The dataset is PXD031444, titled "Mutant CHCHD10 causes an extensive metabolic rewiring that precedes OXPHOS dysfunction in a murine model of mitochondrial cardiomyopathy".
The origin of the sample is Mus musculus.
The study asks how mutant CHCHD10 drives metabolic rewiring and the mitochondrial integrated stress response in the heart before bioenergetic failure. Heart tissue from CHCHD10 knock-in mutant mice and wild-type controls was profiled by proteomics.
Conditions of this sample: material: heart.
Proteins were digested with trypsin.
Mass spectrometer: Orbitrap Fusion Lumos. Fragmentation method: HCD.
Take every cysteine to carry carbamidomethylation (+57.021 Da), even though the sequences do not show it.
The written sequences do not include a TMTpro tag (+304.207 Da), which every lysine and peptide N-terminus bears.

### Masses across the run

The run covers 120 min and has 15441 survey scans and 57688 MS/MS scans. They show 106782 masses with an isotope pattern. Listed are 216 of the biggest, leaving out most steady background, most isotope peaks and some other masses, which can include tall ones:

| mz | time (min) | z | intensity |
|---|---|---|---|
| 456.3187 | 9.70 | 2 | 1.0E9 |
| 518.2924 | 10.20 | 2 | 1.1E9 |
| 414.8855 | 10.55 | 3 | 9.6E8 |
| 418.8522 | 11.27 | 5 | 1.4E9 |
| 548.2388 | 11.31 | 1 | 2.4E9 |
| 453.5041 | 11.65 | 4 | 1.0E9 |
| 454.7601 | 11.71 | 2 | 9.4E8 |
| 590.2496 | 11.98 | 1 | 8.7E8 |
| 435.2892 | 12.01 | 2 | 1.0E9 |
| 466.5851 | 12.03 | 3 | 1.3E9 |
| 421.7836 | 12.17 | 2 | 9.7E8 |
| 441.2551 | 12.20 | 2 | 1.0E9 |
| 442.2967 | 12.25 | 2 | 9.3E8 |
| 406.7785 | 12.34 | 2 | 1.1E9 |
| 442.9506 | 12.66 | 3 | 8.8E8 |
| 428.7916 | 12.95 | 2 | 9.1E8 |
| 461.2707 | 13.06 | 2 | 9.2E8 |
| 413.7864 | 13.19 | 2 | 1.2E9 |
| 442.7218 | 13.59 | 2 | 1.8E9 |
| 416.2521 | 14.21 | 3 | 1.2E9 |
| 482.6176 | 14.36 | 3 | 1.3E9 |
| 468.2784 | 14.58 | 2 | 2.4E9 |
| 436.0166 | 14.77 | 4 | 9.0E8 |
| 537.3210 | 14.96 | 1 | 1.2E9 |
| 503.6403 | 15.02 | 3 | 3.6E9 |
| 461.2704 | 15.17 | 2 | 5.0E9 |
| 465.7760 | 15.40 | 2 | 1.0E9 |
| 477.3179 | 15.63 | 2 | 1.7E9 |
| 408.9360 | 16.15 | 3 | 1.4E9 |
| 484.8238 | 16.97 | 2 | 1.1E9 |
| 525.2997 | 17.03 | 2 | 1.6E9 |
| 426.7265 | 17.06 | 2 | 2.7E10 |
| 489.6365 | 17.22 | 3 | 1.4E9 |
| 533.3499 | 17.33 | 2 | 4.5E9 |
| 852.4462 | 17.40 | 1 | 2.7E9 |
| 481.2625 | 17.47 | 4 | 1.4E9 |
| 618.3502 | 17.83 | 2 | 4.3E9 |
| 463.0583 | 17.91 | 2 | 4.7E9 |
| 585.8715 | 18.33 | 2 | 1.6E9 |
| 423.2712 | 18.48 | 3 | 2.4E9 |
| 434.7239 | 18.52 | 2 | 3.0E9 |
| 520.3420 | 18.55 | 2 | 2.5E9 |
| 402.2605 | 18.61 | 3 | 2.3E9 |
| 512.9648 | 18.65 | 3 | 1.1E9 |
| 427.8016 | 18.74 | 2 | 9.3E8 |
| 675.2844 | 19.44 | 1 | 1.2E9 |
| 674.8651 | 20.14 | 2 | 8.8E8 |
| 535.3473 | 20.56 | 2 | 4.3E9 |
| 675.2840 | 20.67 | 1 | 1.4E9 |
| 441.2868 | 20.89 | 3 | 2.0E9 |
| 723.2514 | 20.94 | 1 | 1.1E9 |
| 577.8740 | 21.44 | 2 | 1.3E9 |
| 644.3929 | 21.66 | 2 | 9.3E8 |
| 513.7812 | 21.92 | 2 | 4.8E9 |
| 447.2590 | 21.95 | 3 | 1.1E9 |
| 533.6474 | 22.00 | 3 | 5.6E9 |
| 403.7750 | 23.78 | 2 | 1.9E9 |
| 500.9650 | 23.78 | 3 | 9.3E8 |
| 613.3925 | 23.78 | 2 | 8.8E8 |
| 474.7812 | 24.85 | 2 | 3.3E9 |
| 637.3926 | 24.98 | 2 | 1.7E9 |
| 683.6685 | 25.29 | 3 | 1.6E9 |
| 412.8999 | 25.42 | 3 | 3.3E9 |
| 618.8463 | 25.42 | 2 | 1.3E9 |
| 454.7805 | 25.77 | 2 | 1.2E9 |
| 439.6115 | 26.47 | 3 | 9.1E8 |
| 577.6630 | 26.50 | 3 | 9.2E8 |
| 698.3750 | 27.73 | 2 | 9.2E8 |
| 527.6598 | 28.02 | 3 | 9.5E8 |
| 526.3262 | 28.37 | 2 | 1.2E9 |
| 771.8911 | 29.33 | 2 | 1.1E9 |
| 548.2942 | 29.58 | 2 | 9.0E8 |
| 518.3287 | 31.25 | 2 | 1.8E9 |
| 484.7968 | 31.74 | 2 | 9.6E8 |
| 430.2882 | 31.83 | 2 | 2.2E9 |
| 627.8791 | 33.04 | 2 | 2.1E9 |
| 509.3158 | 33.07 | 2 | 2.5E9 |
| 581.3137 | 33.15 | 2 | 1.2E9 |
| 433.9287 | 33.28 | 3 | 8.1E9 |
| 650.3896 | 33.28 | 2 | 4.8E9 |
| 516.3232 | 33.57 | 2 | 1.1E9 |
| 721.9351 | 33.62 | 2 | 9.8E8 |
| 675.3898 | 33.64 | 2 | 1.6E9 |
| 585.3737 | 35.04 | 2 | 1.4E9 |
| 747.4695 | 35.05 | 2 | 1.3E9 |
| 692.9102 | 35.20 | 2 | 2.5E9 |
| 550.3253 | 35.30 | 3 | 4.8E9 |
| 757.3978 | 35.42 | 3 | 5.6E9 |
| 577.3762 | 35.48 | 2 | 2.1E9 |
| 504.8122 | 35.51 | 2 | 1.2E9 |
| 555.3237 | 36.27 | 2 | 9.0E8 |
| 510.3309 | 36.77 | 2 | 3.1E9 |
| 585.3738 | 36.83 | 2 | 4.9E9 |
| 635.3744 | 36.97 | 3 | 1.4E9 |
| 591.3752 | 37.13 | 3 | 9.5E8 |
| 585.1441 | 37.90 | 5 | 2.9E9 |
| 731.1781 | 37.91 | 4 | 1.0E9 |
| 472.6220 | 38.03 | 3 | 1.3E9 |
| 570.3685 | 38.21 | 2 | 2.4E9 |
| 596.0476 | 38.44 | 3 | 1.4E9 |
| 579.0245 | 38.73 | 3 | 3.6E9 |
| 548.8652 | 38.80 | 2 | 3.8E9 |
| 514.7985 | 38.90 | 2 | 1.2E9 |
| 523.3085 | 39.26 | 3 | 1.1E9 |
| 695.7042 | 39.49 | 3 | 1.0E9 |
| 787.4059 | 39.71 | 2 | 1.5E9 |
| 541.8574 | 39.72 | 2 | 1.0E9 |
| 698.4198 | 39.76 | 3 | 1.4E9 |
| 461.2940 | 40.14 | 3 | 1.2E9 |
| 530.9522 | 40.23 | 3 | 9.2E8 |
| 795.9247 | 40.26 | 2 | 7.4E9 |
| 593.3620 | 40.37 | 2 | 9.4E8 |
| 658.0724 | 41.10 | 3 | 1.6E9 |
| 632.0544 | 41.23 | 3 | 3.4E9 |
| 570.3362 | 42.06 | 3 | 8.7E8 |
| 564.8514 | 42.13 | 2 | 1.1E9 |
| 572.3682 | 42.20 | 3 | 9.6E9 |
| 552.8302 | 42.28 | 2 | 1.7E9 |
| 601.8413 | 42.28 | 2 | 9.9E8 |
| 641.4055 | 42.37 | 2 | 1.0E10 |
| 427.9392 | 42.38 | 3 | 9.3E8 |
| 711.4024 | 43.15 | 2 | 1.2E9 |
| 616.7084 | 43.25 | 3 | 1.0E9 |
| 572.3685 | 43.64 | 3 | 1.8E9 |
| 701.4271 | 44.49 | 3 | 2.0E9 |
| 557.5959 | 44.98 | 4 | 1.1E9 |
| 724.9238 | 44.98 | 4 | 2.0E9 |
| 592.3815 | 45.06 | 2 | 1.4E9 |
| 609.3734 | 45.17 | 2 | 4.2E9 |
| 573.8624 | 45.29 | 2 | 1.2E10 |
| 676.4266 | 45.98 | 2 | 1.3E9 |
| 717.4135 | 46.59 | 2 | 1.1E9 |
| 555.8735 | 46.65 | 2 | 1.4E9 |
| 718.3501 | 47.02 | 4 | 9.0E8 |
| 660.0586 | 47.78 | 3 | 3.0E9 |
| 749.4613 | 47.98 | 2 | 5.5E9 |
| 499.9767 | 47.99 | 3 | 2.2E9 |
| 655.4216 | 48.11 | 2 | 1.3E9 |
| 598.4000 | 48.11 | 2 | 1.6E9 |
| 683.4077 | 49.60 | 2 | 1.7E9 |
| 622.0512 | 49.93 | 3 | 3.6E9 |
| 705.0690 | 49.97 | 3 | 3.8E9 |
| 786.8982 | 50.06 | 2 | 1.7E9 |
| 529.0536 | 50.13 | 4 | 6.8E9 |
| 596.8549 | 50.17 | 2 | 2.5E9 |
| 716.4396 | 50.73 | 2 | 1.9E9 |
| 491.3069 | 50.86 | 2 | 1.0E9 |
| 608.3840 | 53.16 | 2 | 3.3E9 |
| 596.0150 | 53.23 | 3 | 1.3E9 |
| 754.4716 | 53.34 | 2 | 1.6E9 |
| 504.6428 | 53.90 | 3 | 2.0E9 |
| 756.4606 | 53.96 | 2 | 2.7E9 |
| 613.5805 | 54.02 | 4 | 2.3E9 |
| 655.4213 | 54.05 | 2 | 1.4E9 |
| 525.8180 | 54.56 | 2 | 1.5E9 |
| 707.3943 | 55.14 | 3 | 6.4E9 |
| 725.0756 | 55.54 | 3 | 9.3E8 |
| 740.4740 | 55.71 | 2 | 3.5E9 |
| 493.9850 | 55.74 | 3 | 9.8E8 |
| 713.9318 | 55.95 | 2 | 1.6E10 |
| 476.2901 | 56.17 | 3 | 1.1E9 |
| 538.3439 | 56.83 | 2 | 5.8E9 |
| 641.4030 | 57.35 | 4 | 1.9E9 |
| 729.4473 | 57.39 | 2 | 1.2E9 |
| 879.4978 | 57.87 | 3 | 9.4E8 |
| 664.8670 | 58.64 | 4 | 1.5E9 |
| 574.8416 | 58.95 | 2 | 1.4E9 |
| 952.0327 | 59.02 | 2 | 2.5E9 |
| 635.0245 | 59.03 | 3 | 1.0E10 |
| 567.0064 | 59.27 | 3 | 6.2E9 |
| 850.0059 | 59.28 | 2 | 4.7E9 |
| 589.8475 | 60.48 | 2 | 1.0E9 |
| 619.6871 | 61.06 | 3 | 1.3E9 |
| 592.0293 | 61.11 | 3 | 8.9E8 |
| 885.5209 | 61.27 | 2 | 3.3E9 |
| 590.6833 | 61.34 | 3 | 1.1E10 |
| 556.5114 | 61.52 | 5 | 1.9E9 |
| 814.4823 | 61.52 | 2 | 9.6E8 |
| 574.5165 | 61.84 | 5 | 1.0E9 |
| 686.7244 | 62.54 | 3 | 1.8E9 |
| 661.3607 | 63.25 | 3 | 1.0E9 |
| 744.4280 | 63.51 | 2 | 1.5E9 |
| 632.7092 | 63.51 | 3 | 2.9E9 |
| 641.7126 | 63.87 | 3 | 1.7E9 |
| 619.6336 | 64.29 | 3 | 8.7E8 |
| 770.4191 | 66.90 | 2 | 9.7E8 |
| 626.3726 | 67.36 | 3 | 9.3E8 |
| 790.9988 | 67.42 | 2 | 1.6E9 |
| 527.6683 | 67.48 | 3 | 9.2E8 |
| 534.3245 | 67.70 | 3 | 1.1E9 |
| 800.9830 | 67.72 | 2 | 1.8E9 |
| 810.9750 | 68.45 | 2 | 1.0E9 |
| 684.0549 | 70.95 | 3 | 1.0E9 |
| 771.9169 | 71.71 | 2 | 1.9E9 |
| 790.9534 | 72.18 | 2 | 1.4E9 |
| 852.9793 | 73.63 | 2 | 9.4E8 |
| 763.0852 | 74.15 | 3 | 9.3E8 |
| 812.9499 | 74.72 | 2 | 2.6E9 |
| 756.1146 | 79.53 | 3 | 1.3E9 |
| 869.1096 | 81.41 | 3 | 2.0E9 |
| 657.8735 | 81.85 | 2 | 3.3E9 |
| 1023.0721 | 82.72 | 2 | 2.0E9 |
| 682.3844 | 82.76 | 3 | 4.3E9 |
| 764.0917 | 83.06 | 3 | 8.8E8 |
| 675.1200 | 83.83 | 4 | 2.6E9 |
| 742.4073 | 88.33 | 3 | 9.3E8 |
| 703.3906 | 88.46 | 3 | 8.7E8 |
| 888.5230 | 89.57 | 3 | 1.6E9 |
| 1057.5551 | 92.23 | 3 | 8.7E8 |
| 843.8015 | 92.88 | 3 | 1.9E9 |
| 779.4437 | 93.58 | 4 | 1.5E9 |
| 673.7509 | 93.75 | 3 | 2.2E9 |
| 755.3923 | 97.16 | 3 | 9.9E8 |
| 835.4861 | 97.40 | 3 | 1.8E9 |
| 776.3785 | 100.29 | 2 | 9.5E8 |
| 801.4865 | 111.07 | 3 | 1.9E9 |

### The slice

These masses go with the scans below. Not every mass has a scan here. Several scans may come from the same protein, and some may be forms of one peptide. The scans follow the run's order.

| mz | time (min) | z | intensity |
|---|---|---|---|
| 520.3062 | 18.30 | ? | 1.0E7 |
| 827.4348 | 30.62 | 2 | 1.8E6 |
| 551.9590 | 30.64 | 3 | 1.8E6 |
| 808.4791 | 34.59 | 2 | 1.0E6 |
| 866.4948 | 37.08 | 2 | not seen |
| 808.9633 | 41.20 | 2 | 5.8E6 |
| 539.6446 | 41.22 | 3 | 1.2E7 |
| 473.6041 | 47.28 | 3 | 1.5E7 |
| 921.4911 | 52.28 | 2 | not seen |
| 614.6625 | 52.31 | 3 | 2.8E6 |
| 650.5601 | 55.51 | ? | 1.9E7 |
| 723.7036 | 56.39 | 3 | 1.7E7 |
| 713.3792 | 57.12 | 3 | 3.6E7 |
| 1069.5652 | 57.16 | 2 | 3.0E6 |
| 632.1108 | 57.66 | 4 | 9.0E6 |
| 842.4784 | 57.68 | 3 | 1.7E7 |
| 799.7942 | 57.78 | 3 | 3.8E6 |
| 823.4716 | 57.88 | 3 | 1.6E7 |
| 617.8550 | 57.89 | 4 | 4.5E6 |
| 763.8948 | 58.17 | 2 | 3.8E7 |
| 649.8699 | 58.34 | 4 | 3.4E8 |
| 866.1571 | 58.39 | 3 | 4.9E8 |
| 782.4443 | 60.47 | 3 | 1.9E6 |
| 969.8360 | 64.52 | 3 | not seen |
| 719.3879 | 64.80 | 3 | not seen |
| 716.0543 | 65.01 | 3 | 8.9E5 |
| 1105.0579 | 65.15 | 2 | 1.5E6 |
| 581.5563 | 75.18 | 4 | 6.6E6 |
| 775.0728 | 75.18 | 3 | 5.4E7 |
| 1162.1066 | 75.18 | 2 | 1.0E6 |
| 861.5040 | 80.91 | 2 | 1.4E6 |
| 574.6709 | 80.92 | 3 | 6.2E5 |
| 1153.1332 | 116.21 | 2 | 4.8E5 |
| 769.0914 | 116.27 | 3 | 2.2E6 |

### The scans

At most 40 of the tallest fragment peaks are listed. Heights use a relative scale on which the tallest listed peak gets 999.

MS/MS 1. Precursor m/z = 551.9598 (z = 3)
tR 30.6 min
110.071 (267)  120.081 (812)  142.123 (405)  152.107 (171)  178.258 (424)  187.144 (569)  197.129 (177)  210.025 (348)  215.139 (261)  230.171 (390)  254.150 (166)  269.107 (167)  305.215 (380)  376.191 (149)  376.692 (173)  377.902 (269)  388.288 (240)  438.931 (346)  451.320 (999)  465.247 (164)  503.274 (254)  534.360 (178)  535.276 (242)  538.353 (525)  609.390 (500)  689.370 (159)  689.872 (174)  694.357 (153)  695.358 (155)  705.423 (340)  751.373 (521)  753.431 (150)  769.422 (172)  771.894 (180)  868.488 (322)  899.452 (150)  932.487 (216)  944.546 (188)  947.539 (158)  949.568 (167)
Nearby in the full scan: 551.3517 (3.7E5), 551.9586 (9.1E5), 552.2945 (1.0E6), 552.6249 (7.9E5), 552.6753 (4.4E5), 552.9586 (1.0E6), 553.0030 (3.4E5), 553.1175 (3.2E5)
ID: CTQGFM[Oxidation]ASK
Assignment confidence: 99%
Close rivals: none in contention
Matched peaks: {"451.32": "y1", "538.35": "y2", "609.39": "y3", "465.25": "b1", "694.36": "b3", "751.37": "b4", "120.08": "Imm-F", "305.22": "tag ion"}

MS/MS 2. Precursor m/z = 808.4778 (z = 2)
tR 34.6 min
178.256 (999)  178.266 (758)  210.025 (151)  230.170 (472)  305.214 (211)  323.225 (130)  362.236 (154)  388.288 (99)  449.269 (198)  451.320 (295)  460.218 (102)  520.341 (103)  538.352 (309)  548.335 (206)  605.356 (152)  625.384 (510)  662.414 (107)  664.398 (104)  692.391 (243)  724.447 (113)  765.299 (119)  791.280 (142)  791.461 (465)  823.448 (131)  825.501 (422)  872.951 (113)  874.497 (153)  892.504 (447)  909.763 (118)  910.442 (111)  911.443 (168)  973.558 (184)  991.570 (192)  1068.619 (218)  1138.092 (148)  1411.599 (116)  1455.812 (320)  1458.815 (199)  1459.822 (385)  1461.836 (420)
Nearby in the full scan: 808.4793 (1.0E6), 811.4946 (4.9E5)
ID: GSVGSVTVSSK
Assignment confidence: 99%
Close rivals: none in contention
Matched peaks: {"451.32": "y1", "538.35": "y2", "625.38": "y3", "724.45": "y4", "825.50": "y5", "1068.62": "y8", "362.24": "b1", "449.27": "b2", "548.34": "b3", "605.36": "b4", "692.39": "b5", "791.46": "b6", "892.50": "b7", "991.57": "b8", "874.50": "b7-H2O", "973.56": "b8-H2O", "520.34": "a3", "664.40": "a5", "305.21": "tag ion"}

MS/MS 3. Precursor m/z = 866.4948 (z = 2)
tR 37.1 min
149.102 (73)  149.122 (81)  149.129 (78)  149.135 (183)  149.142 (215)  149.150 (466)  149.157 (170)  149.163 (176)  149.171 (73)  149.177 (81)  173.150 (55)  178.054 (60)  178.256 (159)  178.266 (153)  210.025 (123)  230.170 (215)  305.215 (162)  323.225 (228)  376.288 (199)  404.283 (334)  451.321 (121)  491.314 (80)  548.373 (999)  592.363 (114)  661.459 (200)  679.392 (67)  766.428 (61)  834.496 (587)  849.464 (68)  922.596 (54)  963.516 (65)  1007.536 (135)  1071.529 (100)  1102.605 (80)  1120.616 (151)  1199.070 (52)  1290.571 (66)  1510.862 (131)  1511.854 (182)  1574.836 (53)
ID: VSTSSM[Oxidation]GTLPK
Assignment confidence: 99%
Close rivals: none in contention
Matched peaks: {"451.32": "y1", "548.37": "y2", "661.46": "y3", "404.28": "b1", "491.31": "b2", "592.36": "b3", "679.39": "b4", "766.43": "b5", "1071.53": "b8", "849.46": "b6-CH4SO", "1007.54": "b8-CH4SO", "1120.62": "b9-CH4SO", "376.29": "a1", "834.50": "parent-CH4SO 2+", "305.22": "tag ion"}

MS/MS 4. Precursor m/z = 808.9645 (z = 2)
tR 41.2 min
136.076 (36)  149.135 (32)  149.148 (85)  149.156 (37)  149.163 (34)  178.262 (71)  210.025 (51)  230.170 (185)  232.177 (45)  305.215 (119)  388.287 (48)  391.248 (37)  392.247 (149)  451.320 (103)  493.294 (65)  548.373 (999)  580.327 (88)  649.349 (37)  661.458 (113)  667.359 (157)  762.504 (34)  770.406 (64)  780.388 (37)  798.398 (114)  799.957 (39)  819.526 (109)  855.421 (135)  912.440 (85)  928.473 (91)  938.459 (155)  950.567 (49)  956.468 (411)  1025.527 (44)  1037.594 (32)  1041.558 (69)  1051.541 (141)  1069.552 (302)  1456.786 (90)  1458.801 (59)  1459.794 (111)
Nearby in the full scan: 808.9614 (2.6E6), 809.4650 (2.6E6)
Relative to scan 3, this peptide measures about 115.06 Da lighter. Recurring here: that scan's y1, y2 and y3. Moved by the same mass: that scan's b8 to 956.47 (b7 here).
ID: STSSMGTLPK
Assignment confidence: 99%
Close rivals: none in contention
Matched peaks: {"451.32": "y1", "548.37": "y2", "661.46": "y3", "762.50": "y4", "819.53": "y5", "950.57": "y6", "1037.59": "y7", "392.25": "b1", "493.29": "b2", "580.33": "b3", "667.36": "b4", "798.40": "b5", "855.42": "b6", "956.47": "b7", "1069.55": "b8", "649.35": "b4-H2O", "780.39": "b5-H2O", "938.46": "b7-H2O", "1051.54": "b8-H2O", "770.41": "a5", "928.47": "a7", "1041.56": "a8", "799.96": "parent-H2O 2+", "305.22": "tag ion"}

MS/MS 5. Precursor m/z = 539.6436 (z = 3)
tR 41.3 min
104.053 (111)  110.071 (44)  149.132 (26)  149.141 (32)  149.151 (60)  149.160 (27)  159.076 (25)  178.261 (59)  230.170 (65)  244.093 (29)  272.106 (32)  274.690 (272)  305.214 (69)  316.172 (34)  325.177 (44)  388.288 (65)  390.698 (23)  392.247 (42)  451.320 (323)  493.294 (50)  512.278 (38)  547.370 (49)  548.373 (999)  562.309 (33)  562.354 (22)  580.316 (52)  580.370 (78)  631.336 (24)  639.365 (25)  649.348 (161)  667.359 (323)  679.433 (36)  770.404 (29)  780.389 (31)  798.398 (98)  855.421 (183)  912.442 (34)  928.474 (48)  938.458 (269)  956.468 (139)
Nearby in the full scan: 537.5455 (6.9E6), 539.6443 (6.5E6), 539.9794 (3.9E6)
Same neutral mass as scan 4, at another charge and at about the same time. The peaks in common include that scan's b1, b2, b4, b5, b6, b7, y1 and y2.
ID: STSSMGTLPK
Assignment confidence: 99%
Close rivals: none in contention
Matched peaks: {"451.32": "y1", "548.37": "y2", "274.69": "y2 2+", "392.25": "b1", "493.29": "b2", "667.36": "b4", "798.40": "b5", "855.42": "b6", "956.47": "b7", "649.35": "b4-H2O", "780.39": "b5-H2O", "938.46": "b7-H2O", "639.37": "a4", "770.40": "a5", "928.47": "a7", "159.08": "internal-GT", "104.05": "Imm-M", "305.21": "tag ion"}

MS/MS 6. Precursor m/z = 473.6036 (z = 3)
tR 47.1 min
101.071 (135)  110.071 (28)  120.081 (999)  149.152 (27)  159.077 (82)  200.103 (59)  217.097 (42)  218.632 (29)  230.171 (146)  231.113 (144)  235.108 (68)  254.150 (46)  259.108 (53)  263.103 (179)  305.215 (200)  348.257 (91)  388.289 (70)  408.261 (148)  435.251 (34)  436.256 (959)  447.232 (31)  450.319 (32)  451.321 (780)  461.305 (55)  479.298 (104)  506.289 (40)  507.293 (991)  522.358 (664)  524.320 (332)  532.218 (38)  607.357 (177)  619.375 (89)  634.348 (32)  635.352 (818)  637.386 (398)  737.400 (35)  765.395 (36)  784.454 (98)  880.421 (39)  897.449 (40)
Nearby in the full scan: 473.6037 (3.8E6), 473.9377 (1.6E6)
ID: MAQFDAK
Assignment confidence: 99%
Close rivals: none in contention
Matched peaks: {"451.32": "y1", "522.36": "y2", "637.39": "y3", "784.45": "y4", "436.26": "b1", "507.29": "b2", "635.35": "b3", "897.45": "b5", "619.38": "y3-H2O", "765.40": "b4-NH3", "880.42": "b5-NH3", "408.26": "a1", "479.30": "a2", "607.36": "a3", "200.10": "internal-AQ", "235.11": "internal-FD-CO", "263.10": "internal-FD", "101.07": "Imm-Q", "120.08": "Imm-F", "305.22": "tag ion"}

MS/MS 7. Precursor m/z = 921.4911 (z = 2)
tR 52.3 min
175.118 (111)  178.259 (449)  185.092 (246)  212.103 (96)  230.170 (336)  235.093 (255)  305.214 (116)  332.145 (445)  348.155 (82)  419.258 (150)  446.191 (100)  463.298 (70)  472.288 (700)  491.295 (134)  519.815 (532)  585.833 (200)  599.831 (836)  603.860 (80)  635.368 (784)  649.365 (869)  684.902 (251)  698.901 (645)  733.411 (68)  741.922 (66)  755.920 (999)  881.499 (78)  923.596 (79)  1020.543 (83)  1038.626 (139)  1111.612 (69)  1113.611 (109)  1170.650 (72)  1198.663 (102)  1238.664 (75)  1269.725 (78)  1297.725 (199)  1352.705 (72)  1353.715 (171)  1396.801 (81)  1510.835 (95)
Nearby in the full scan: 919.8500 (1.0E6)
ID: WKDCVVNPSE
Assignment confidence: 99%
Close rivals: none in contention
Matched peaks: {"235.09": "y2", "332.15": "y3", "446.19": "y4", "491.30": "b1", "923.60": "b2", "1038.63": "b3", "1198.66": "b4", "1297.73": "b5", "649.37": "b5 2+", "1396.80": "b6", "698.90": "b6 2+", "1510.84": "b7", "755.92": "b7 2+", "463.30": "a1", "1269.73": "a5", "185.09": "internal-PS", "212.10": "internal-NP", "305.21": "tag ion"}

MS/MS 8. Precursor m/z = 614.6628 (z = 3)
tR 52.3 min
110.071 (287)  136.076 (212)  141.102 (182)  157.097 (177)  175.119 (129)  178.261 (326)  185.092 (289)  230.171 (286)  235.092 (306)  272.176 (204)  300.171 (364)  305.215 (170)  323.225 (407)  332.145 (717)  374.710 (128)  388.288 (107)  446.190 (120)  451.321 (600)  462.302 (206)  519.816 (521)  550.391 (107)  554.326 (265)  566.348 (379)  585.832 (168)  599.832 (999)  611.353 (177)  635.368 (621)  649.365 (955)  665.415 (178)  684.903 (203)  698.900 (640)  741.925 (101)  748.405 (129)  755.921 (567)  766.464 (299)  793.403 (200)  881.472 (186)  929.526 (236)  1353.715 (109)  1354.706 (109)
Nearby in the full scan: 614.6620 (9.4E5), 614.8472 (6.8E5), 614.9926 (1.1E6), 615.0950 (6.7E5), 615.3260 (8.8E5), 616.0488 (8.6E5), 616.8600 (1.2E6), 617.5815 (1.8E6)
The same neutral mass as scan 7, at another charge and at about the same time. The peaks in common include that scan's b5 2+, b6 2+, b7 2+, y2, y3 and y4.
ID: WKDCVVNPSE
Assignment confidence: 99%
Close rivals: none in contention
Matched peaks: {"235.09": "y2", "332.15": "y3", "446.19": "y4", "462.30": "b2 2+", "519.82": "b3 2+", "599.83": "b4 2+", "649.37": "b5 2+", "698.90": "b6 2+", "755.92": "b7 2+", "157.10": "internal-PS-CO", "185.09": "internal-PS", "305.22": "tag ion"}

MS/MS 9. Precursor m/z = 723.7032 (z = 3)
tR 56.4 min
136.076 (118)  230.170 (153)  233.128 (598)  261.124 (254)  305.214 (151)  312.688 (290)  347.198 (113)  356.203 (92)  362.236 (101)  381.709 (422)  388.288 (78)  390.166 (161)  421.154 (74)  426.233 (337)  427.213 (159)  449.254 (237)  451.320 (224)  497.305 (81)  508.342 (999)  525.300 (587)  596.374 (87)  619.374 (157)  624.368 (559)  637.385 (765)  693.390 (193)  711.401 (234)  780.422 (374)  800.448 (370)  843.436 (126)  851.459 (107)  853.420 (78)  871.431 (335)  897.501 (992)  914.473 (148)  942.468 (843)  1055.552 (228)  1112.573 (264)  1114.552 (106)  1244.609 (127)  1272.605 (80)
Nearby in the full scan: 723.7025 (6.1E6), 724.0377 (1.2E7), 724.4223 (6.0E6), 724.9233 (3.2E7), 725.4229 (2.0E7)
ID: GYVSCALGCPYEGK
Assignment confidence: 99%
Close rivals: none in contention
Matched peaks: {"451.32": "y1", "508.34": "y2", "637.39": "y3", "800.45": "y4", "897.50": "y5", "449.25": "y5 2+", "1114.55": "y7", "362.24": "b1", "525.30": "b2", "624.37": "b3", "711.40": "b4", "871.43": "b5", "942.47": "b6", "1055.55": "b7", "1112.57": "b8", "1272.61": "b9", "619.37": "y3-H2O", "693.39": "b4-H2O", "853.42": "b5-H2O", "497.31": "a2", "596.37": "a3", "843.44": "a5", "914.47": "a6", "1244.61": "a9", "233.13": "internal-PY-CO", "261.12": "internal-PY", "390.17": "internal-PYE", "421.15": "internal-CPY", "136.08": "Imm-Y", "305.21": "tag ion"}

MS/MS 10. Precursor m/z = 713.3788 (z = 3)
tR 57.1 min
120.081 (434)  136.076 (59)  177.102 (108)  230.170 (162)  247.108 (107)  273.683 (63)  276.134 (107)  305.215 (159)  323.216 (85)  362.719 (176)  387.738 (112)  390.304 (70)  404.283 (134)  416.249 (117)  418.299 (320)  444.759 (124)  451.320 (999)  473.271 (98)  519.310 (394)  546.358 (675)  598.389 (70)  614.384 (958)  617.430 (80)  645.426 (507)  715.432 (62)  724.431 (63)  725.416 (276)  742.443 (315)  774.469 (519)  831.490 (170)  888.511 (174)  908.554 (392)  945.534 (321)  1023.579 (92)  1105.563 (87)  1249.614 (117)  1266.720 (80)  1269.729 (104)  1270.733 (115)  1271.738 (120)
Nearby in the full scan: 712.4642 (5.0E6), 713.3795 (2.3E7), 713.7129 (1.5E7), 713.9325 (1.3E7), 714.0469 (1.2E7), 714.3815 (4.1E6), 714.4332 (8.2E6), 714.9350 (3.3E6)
ID: LQVEGGGCSGFQYK
Assignment confidence: 99%
Close rivals: none in contention
Matched peaks: {"451.32": "y1", "614.38": "y2", "742.44": "y3", "418.30": "b1", "546.36": "b2", "645.43": "b3", "774.47": "b4", "831.49": "b5", "888.51": "b6", "945.53": "b7", "1105.56": "b8", "1249.61": "b10", "724.43": "y3-H2O", "725.42": "y3-NH3", "390.30": "a1", "617.43": "a3", "276.13": "internal-FQ", "120.08": "Imm-F", "136.08": "Imm-Y", "305.22": "tag ion"}

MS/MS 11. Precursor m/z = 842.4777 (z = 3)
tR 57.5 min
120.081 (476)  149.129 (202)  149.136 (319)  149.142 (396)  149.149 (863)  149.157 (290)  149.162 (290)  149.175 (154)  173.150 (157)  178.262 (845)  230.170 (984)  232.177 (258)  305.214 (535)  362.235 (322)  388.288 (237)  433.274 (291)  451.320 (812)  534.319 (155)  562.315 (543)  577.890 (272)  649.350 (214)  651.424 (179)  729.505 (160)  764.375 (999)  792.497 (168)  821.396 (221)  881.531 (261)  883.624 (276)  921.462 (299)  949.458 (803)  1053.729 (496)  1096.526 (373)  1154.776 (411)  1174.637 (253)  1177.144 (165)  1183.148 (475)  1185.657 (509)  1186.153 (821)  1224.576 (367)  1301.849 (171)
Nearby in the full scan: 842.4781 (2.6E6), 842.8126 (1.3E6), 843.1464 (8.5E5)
ID: GAESDGQFQFTGIKK
Assignment confidence: 99%
Close rivals: none in contention
Matched peaks: {"451.32": "y1", "883.62": "y2", "1053.73": "y4", "1154.78": "y5", "577.89": "y5 2+", "1301.85": "y6", "651.42": "y6 2+", "881.53": "y10 2+", "362.24": "b1", "433.27": "b2", "562.32": "b3", "649.35": "b4", "764.38": "b5", "821.40": "b6", "949.46": "b7", "1096.53": "b8", "1224.58": "b9", "534.32": "a3", "921.46": "a7", "120.08": "Imm-F", "305.21": "tag ion"}

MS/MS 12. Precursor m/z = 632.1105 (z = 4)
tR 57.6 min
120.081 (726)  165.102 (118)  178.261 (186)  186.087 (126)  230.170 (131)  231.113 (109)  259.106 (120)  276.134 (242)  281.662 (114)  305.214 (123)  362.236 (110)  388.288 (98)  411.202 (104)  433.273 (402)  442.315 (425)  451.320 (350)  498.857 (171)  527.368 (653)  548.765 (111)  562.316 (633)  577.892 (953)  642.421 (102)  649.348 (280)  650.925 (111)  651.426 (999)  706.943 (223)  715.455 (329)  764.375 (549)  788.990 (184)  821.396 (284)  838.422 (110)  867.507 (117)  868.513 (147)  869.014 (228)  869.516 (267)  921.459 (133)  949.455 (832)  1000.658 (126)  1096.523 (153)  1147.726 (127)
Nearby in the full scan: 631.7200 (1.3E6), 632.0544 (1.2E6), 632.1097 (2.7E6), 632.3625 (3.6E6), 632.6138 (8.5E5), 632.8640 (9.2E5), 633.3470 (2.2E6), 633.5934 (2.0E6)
The same neutral mass as scan 11, at another charge and at about the same time. The peaks in common include scan 11's b4, b5, b6, b7, b8, y1, y5 2+ and y6 2+.
ID: GAESDGQFQFTGIKK
Assignment confidence: 99%
Close rivals: none in contention
Matched peaks: {"451.32": "y1", "442.32": "y2 2+", "498.86": "y3 2+", "527.37": "y4 2+", "577.89": "y5 2+", "651.43": "y6 2+", "715.46": "y7 2+", "788.99": "y8 2+", "362.24": "b1", "433.27": "b2", "562.32": "b3", "649.35": "b4", "764.38": "b5", "821.40": "b6", "949.46": "b7", "1096.52": "b8", "642.42": "y6-H2O 2+", "706.94": "y7-NH3 2+", "921.46": "a7", "186.09": "internal-GQ", "276.13": "internal-QF", "120.08": "Imm-F", "305.21": "tag ion"}

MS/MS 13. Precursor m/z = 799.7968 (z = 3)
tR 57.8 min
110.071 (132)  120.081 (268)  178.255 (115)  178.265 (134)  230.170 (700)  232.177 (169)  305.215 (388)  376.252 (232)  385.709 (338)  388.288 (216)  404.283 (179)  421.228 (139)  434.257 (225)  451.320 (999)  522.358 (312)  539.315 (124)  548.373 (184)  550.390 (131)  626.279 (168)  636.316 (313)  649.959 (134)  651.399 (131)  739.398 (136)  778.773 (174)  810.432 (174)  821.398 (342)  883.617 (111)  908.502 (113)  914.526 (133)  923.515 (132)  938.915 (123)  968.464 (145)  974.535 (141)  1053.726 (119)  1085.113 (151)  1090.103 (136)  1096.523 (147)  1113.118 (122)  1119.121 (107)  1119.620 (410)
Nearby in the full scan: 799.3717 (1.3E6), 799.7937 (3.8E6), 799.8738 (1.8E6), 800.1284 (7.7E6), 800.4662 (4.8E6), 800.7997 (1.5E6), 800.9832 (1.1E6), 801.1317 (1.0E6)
Against scan 11, this peptide measures about 128.04 Da lighter. Shared peaks include scan 11's y1, y2 and y4. Shifted by that mass: that scan's b7 to 821.40 (b5 here), b8 to 968.46 (b6 here), b9 to 1096.52 (b7 here).
ID: ESDGQFQFTGIKK
Assignment confidence: 99%
Close rivals: none in contention
Matched peaks: {"451.32": "y1", "883.62": "y2", "1053.73": "y4", "434.26": "b1", "636.32": "b3", "821.40": "b5", "968.46": "b6", "1096.52": "b7", "120.08": "Imm-F", "305.22": "tag ion"}

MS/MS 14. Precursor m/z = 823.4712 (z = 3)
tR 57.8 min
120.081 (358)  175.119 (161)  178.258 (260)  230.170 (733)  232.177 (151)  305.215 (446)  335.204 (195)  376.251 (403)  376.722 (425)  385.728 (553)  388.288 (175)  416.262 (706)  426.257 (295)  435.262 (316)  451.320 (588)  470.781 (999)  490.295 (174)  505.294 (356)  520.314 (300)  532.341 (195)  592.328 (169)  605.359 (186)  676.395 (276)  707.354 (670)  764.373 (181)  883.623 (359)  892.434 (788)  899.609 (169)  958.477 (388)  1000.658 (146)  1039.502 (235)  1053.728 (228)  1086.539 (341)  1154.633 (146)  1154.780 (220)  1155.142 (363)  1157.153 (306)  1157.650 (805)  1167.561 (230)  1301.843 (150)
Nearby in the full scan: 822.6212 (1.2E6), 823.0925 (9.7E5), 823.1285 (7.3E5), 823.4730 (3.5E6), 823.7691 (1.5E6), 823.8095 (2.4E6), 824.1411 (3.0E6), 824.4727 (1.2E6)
Relative to scan 11, the neutral mass is about 57.02 Da lighter. Recurring here: scan 11's y1, y2, y4, y5 and y6. Shifted by that mass: scan 11's b2 to 376.25 (b1 here), b3 to 505.29 (b2 here), b4 to 592.33 (b3 here), b5 to 707.35 (b4 here), b6 to 764.37 (b5 here).
ID: AESDGQFQFTGIKK
Assignment confidence: 99%
Close rivals: none in contention
Matched peaks: {"451.32": "y1", "883.62": "y2", "1053.73": "y4", "1154.78": "y5", "1301.84": "y6", "376.25": "b1", "505.29": "b2", "592.33": "b3", "707.35": "b4", "764.37": "b5", "892.43": "b6", "1039.50": "b7", "1167.56": "b8", "120.08": "Imm-F", "305.22": "tag ion"}

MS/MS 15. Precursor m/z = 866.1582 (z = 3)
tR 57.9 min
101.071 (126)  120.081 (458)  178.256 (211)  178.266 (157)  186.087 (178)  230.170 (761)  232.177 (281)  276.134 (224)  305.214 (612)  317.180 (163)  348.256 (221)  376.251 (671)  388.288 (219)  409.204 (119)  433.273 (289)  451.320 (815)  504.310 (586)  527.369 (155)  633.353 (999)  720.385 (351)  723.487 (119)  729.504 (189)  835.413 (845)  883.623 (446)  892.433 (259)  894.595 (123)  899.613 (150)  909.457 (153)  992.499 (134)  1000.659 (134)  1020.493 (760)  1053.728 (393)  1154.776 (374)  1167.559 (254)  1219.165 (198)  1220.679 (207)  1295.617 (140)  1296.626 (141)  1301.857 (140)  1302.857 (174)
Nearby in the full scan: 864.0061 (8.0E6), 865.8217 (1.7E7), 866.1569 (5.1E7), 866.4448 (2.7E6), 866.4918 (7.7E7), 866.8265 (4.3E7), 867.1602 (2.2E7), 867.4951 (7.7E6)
Relative to scan 12, this peptide measures about 71.04 Da heavier. The peaks in common include scan 12's y1 and y4 2+. Shifted by that mass: that scan's b1 to 433.27 (b2 here), b2 to 504.31 (b3 here), b3 to 633.35 (b4 here), b4 to 720.39 (b5 here), b5 to 835.41 (b6 here).
ID: AGAESDGQFQFTGIKK
Assignment confidence: 99%
Close rivals: none in contention
Matched peaks: {"451.32": "y1", "883.62": "y2", "1053.73": "y4", "527.37": "y4 2+", "1154.78": "y5", "376.25": "b1", "433.27": "b2", "504.31": "b3", "633.35": "b4", "720.39": "b5", "835.41": "b6", "892.43": "b7", "1020.49": "b8", "1167.56": "b9", "1295.62": "b10", "348.26": "a1", "992.50": "a8", "186.09": "internal-GQ", "276.13": "internal-QF", "101.07": "Imm-Q", "120.08": "Imm-F", "305.21": "tag ion", "1296.63": "b10 M+1"}

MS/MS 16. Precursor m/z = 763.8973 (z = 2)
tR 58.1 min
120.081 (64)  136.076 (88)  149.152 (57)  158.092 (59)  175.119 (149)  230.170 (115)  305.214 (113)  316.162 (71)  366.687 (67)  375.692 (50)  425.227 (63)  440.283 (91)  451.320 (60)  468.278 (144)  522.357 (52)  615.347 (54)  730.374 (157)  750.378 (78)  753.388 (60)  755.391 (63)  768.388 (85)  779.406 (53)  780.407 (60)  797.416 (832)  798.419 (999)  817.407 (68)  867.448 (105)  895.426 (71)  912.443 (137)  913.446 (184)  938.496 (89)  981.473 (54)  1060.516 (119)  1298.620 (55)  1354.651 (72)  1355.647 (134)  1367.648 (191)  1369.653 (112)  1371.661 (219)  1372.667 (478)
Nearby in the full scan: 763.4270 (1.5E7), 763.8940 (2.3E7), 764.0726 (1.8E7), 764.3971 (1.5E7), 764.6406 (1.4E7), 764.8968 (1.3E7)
ID: YFN[Deamidated]SYTLTGR
Assignment confidence: 99%
Close rivals: none in contention
Matched peaks: {"175.12": "y1", "797.42": "y7", "912.44": "y8", "468.28": "b1", "615.35": "b2", "730.37": "b3", "817.41": "b4", "158.09": "y1-NH3", "316.16": "y3-NH3", "779.41": "y7-H2O", "440.28": "a1", "120.08": "Imm-F", "136.08": "Imm-Y", "305.21": "tag ion"}

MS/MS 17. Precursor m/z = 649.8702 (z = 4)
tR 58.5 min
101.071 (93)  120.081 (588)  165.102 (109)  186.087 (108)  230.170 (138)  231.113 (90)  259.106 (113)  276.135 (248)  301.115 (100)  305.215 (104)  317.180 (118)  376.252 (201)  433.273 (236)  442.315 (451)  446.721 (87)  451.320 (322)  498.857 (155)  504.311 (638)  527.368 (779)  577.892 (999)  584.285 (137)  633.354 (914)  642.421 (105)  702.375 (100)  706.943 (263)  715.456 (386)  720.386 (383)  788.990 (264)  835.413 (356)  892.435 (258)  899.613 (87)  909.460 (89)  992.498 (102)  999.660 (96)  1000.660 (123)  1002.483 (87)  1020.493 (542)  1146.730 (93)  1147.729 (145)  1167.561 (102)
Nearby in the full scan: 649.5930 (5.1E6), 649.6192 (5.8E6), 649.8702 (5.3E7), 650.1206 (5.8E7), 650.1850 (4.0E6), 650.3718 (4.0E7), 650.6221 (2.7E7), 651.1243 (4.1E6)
The same neutral mass as scan 15, in a different charge state. The peaks in common include that scan's b4, b5, b6, b7, b8, b9, y1 and y4 2+.
ID: AGAESDGQFQFTGIKK
Assignment confidence: 99%
Close rivals: none in contention
Matched peaks: {"451.32": "y1", "442.32": "y2 2+", "498.86": "y3 2+", "527.37": "y4 2+", "577.89": "y5 2+", "715.46": "y7 2+", "788.99": "y8 2+", "376.25": "b1", "433.27": "b2", "504.31": "b3", "633.35": "b4", "720.39": "b5", "835.41": "b6", "892.44": "b7", "1020.49": "b8", "1167.56": "b9", "642.42": "y6-H2O 2+", "706.94": "y7-NH3 2+", "702.38": "b5-H2O", "1002.48": "b8-H2O", "992.50": "a8", "186.09": "internal-GQ", "276.14": "internal-QF", "301.12": "internal-DGQ", "101.07": "Imm-Q", "120.08": "Imm-F", "305.22": "tag ion"}

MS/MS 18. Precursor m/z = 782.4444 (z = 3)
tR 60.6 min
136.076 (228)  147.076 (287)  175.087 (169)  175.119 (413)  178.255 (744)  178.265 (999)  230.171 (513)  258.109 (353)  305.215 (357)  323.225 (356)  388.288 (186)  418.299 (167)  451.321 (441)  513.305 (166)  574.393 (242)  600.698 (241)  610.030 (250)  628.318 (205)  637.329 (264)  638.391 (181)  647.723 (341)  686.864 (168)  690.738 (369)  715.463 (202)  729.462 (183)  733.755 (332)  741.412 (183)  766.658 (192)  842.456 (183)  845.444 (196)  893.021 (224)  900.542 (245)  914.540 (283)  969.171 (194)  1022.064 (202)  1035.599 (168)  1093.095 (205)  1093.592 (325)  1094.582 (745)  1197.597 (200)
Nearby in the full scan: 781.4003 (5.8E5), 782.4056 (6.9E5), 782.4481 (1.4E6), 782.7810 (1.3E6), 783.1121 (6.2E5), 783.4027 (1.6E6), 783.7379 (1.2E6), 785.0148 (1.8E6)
ID: LRPPGAEKPSWLEEQ
Assignment confidence: 99%
Close rivals: none in contention
Matched peaks: {"147.08": "y1", "418.30": "b1", "574.39": "b2", "513.31": "b7 2+", "729.46": "b8 2+", "914.54": "b11 2+", "1035.60": "b13 2+", "258.11": "y2-H2O", "305.22": "tag ion"}

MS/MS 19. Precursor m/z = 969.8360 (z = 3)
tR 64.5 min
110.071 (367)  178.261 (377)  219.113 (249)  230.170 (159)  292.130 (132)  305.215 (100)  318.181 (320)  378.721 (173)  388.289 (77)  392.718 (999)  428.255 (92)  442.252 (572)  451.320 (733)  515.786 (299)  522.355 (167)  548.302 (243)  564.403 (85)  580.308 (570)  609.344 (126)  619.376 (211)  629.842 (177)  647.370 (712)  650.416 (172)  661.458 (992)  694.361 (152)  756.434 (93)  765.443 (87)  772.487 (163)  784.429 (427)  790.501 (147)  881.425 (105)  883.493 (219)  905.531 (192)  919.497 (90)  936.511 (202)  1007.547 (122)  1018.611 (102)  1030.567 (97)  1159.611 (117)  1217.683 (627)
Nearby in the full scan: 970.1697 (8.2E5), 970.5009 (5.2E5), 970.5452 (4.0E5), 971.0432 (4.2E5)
ID: ENVHVFEVEGNSDELDEPIK
Assignment confidence: 99%
Close rivals: none in contention
Matched peaks: {"451.32": "y1", "564.40": "y2", "661.46": "y3", "790.50": "y4", "905.53": "y5", "1018.61": "y6", "548.30": "b2", "647.37": "b3", "784.43": "b4", "392.72": "b4 2+", "883.49": "b5", "442.25": "b5 2+", "1030.57": "b6", "515.79": "b6 2+", "1159.61": "b7", "580.31": "b7 2+", "629.84": "b8 2+", "694.36": "b9 2+", "772.49": "y4-H2O", "619.38": "a3", "756.43": "a4", "110.07": "Imm-H", "305.22": "tag ion"}

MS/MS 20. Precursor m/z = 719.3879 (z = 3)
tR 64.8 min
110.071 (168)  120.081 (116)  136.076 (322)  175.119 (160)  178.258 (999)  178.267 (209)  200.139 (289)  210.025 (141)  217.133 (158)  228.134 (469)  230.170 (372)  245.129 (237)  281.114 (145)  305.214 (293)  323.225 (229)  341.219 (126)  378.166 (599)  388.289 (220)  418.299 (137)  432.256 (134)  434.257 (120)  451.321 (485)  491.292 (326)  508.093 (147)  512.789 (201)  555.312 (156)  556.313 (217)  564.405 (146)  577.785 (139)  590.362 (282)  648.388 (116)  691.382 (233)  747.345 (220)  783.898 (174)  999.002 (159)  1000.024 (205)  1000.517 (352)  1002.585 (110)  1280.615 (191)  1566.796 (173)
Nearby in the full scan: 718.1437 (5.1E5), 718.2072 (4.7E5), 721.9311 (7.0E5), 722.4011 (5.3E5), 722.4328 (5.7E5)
ID: WVPQMADHSDVLK with a sodium ion in place of a proton (+21.982 Da); the site is not settled
Assignment confidence: 90%
Close rivals: none in contention
Matched peaks: {"451.32": "y1", "564.41": "y2", "512.79": "y6 2+", "1566.80": "y11", "783.90": "y11 2+", "491.29": "b1", "590.36": "b2", "747.35": "b10 2+", "1000.52": "b6-NH3", "110.07": "Imm-H", "305.21": "tag ion"}

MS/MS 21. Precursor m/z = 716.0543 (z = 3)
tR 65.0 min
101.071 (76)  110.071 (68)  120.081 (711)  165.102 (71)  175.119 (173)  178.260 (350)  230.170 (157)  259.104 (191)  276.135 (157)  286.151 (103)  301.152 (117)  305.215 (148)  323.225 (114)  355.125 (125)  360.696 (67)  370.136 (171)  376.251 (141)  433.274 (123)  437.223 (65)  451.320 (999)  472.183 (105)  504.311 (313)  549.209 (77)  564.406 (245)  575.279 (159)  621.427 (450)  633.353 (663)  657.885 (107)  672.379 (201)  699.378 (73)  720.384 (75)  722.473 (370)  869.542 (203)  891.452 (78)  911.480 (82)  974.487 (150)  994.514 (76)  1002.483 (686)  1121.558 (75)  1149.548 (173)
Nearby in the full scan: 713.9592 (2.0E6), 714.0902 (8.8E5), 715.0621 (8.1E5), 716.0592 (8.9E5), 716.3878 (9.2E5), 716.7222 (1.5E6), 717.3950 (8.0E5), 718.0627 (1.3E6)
Relative to scan 17, this peptide measures about 450.31 Da lighter. The peaks in common include that scan's b1, b2, b3, b4, b5 and y1.
ID: AGAESD[Dehydrated]GQFQFTGIK
Assignment confidence: 85%
Close rivals: none in contention
Matched peaks: {"451.32": "y1", "564.41": "y2", "621.43": "y3", "722.47": "y4", "869.54": "y5", "376.25": "b1", "433.27": "b2", "504.31": "b3", "633.35": "b4", "720.38": "b5", "1002.48": "b8", "1149.55": "b9", "974.49": "a8", "1121.56": "a9", "276.14": "internal-QF", "370.14": "internal-SD[Dehydrated]GQ", "101.07": "Imm-Q", "120.08": "Imm-F", "305.22": "tag ion"}

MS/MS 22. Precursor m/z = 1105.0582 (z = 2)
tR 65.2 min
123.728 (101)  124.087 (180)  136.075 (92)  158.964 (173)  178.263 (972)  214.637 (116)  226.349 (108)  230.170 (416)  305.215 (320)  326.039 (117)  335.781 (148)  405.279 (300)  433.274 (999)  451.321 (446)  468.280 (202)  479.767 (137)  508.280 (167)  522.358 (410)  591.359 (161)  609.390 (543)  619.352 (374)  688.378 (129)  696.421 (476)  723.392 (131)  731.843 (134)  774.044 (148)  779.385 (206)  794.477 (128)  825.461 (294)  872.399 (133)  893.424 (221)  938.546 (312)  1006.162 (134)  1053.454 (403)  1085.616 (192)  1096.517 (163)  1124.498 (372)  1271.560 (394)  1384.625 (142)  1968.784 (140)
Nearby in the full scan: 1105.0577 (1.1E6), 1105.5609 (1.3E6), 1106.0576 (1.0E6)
ID: QWCNCAFLESSAK
Assignment confidence: 99%
Close rivals: none in contention
Matched peaks: {"451.32": "y1", "522.36": "y2", "609.39": "y3", "696.42": "y4", "825.46": "y5", "938.55": "y6", "1085.62": "y7", "433.27": "b1", "619.35": "b2", "779.39": "b3", "893.42": "b4", "1053.45": "b5", "1124.50": "b6", "1271.56": "b7", "405.28": "a1", "591.36": "a2", "305.22": "tag ion"}

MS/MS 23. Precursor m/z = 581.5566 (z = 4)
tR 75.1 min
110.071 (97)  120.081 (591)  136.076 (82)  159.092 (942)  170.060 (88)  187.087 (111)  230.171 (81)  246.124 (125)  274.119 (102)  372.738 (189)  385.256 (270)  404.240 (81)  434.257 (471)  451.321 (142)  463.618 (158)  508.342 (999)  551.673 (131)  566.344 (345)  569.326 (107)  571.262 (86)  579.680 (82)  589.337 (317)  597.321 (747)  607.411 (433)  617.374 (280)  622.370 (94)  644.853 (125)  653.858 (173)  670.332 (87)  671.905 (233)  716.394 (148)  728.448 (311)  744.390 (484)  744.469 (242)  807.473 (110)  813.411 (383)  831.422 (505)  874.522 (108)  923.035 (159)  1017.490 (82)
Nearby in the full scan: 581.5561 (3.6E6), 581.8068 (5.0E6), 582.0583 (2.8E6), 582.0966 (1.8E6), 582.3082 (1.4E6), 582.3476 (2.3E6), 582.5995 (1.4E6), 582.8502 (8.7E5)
ID: EYFSWEGTFQHVGK
Assignment confidence: 99%
Close rivals: none in contention
Matched peaks: {"451.32": "y1", "508.34": "y2", "607.41": "y3", "744.47": "y4", "372.74": "y4 2+", "589.34": "y8 2+", "653.86": "y9 2+", "434.26": "b1", "597.32": "b2", "744.39": "b3", "831.42": "b4", "644.85": "y9-H2O 2+", "813.41": "b4-H2O", "569.33": "a2", "716.39": "a3", "246.12": "internal-SW-CO", "274.12": "internal-SW", "110.07": "Imm-H", "120.08": "Imm-F", "136.08": "Imm-Y", "159.09": "Imm-W"}

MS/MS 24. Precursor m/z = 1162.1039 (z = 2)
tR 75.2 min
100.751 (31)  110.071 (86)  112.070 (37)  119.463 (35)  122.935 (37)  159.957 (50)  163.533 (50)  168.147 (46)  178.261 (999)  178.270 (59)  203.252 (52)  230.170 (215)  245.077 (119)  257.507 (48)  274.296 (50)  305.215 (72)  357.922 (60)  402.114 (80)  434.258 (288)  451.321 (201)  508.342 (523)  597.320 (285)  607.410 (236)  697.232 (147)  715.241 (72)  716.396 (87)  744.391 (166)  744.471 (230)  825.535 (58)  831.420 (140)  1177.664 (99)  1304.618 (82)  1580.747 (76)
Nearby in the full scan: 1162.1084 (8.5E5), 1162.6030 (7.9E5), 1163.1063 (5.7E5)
Same neutral mass as scan 23, at another charge and at about the same time. The peaks in common include scan 23's b1, b2, b3, b4, y1, y2, y3 and y4.
ID: EYFSWEGTFQHVGK
Assignment confidence: 99%
Close rivals: none in contention
Matched peaks: {"451.32": "y1", "508.34": "y2", "607.41": "y3", "744.47": "y4", "1177.66": "y8", "434.26": "b1", "597.32": "b2", "744.39": "b3", "831.42": "b4", "1304.62": "b8", "716.40": "a3", "110.07": "Imm-H", "305.22": "tag ion"}

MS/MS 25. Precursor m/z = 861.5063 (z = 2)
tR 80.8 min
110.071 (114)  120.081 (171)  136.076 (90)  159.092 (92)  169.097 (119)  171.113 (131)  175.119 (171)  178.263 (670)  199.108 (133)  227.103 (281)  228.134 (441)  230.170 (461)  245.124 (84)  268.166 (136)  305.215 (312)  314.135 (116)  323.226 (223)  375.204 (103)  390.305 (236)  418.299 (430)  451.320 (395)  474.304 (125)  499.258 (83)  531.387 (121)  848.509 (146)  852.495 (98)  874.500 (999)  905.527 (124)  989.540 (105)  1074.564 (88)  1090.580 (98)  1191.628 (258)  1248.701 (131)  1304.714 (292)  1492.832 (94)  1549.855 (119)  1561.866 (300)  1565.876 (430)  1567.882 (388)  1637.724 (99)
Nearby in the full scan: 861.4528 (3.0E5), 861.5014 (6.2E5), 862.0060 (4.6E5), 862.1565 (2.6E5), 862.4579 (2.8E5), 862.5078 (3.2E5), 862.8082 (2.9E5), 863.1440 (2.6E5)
ID: ILTTDGLTEVISR
Assignment confidence: 99%
Close rivals: none in contention
Matched peaks: {"175.12": "y1", "474.30": "y4", "874.50": "y8", "989.54": "y9", "1090.58": "y10", "1191.63": "y11", "1304.71": "y12", "418.30": "b1", "531.39": "b2", "848.51": "b5", "905.53": "b6", "1248.70": "b9", "245.12": "y2-NH3", "390.31": "a1", "852.50": "parent-H2O 2+", "305.22": "tag ion"}

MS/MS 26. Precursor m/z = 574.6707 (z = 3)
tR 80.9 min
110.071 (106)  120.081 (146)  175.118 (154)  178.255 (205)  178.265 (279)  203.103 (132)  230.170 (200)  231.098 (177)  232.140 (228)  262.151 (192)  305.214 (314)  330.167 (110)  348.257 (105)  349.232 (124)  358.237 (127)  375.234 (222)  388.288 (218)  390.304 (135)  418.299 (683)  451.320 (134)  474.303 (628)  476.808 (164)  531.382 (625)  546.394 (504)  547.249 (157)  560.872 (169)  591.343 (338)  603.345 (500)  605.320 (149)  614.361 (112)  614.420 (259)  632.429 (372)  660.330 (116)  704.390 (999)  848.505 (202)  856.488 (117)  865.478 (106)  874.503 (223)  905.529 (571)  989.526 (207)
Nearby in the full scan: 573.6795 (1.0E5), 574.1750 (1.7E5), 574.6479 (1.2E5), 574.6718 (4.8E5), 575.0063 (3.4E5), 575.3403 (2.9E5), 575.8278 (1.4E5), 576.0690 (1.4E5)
The same neutral mass as scan 25, in a different charge state and at about the same time. Recurring here: that scan's b1, b2, b5, b6, y1, y4, y8 and y9.
ID: ILTTDGLTEVISR
Assignment confidence: 99%
Close rivals: none in contention
Matched peaks: {"175.12": "y1", "262.15": "y2", "375.23": "y3", "474.30": "y4", "603.35": "y5", "704.39": "y6", "874.50": "y8", "989.53": "y9", "418.30": "b1", "531.38": "b2", "632.43": "b3", "848.51": "b5", "905.53": "b6", "856.49": "y8-H2O", "614.42": "b3-H2O", "390.30": "a1", "203.10": "internal-TT", "231.10": "internal-TE", "330.17": "internal-TEV", "305.21": "tag ion"}

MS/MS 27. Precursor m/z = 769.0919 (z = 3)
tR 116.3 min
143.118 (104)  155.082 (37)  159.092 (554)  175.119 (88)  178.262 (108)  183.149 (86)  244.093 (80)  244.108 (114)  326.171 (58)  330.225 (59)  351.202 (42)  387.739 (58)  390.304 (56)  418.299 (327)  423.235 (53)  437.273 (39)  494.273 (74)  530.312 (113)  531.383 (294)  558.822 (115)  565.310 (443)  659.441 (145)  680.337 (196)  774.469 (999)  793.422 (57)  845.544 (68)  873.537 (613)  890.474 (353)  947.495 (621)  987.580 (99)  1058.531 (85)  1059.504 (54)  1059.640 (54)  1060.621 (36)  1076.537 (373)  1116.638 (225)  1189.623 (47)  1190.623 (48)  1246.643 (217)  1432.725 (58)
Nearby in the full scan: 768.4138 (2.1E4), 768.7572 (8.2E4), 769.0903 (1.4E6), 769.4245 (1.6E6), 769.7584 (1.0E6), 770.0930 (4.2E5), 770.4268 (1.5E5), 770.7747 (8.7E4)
ID: LIQDVWGIEGPIDAAFTR
Assignment confidence: 99%
Close rivals: none in contention
Matched peaks: {"175.12": "y1", "423.24": "y3", "494.27": "y4", "565.31": "y5", "680.34": "y6", "793.42": "y7", "890.47": "y8", "947.50": "y9", "1076.54": "y10", "1189.62": "y11", "1246.64": "y12", "1432.73": "y13", "418.30": "b1", "531.38": "b2", "659.44": "b3", "774.47": "b4", "873.54": "b5", "1116.64": "b7", "1058.53": "y10-H2O", "1059.50": "y10-NH3", "390.30": "a1", "845.54": "a5", "155.08": "internal-GP", "244.09": "internal-QD", "244.11": "internal-WG", "326.17": "internal-PID", "159.09": "Imm-W", "1190.62": "y11 M+1"}

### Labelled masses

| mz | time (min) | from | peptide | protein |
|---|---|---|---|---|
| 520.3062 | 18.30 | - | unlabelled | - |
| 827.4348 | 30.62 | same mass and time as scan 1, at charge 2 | CTQGFM[Oxidation]ASK | Vtn |
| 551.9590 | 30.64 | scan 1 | CTQGFM[Oxidation]ASK | Vtn |
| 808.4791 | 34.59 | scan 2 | GSVGSVTVSSK | Efr3a |
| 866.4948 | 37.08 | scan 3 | VSTSSM[Oxidation]GTLPK | Hmgcl |
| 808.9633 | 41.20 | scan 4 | STSSMGTLPK | Hmgcl |
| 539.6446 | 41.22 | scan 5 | STSSMGTLPK | Hmgcl |
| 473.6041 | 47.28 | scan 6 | MAQFDAK | Eef1g |
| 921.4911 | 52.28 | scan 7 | WKDCVVNPSE | Thnsl2 |
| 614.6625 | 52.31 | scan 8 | WKDCVVNPSE | Thnsl2 |
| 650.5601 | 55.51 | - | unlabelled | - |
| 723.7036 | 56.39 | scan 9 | GYVSCALGCPYEGK | Hmgcl |
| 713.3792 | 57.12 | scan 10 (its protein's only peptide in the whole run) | LQVEGGGCSGFQYK | Isca2 (rests on one peptide) |
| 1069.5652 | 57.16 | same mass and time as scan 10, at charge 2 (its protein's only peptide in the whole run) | LQVEGGGCSGFQYK | Isca2 (rests on one peptide) |
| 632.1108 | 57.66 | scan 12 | GAESDGQFQFTGIKK | Atp5mk |
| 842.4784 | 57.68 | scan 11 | GAESDGQFQFTGIKK | Atp5mk |
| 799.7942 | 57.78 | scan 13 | ESDGQFQFTGIKK | Atp5mk |
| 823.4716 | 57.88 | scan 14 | AESDGQFQFTGIKK | Atp5mk |
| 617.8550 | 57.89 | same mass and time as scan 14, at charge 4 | AESDGQFQFTGIKK | Atp5mk |
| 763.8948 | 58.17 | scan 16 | YFN[Deamidated]SYTLTGR | Atp5mk |
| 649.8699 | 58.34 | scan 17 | AGAESDGQFQFTGIKK | Atp5mk |
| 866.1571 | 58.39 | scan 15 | AGAESDGQFQFTGIKK | Atp5mk |
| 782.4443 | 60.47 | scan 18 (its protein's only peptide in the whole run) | LRPPGAEKPSWLEEQ | Arfip2 (rests on one peptide) |
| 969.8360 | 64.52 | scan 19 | ENVHVFEVEGNSDELDEPIK | Thnsl2 |
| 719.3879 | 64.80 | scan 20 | WVPQMADHSDVLK with a sodium ion in place of a proton (+21.982 Da) (unlocalised) | Hmgcl |
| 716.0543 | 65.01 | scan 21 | AGAESD[Dehydrated]GQFQFTGIK | Atp5mk |
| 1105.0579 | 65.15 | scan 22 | QWCNCAFLESSAK | Rap1a |
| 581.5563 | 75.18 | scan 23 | EYFSWEGTFQHVGK | Eef1g |
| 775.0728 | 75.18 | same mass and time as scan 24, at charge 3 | EYFSWEGTFQHVGK | Eef1g |
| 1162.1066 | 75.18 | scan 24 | EYFSWEGTFQHVGK | Eef1g |
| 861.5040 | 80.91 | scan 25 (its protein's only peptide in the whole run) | ILTTDGLTEVISR | Mrps21 (rests on one peptide) |
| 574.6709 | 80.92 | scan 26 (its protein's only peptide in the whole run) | ILTTDGLTEVISR | Mrps21 (rests on one peptide) |
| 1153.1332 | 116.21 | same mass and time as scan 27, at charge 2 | LIQDVWGIEGPIDAAFTR | Vtn |
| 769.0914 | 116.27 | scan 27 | LIQDVWGIEGPIDAAFTR | Vtn |

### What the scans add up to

- Scans 1 and 27: 2 peptides of Vitronectin (Vtn, P29788). These scans cover residues 28-36 and 194-211 of its 478 residues.
- Scans 3, 4, 5, 9 and 20: 4 peptides of Hydroxymethylglutaryl-CoA lyase, mitochondrial (Hmgcl, P38060). These scans cover residues 21-31, 81-93 and 166-179 of its 325 residues.
- Scans 6, 23 and 24: 2 peptides of Elongation factor 1-gamma (Eef1g, Q9D8N0). These scans cover residues 213-219 and 415-428 of its 437 residues.
- Scans 7, 8 and 19: 2 peptides of Threonine synthase-like 2 (Thnsl2, Q80W22). These scans cover residues 184-203 and 474-483 of its 483 residues.
- Scans 11, 12, 13, 14, 15, 16, 17 and 21: 6 peptides of ATP synthase F(0) complex subunit k, mitochondrial (Atp5mk, Q78IK2). These scans cover residues 2-27 of its 58 residues.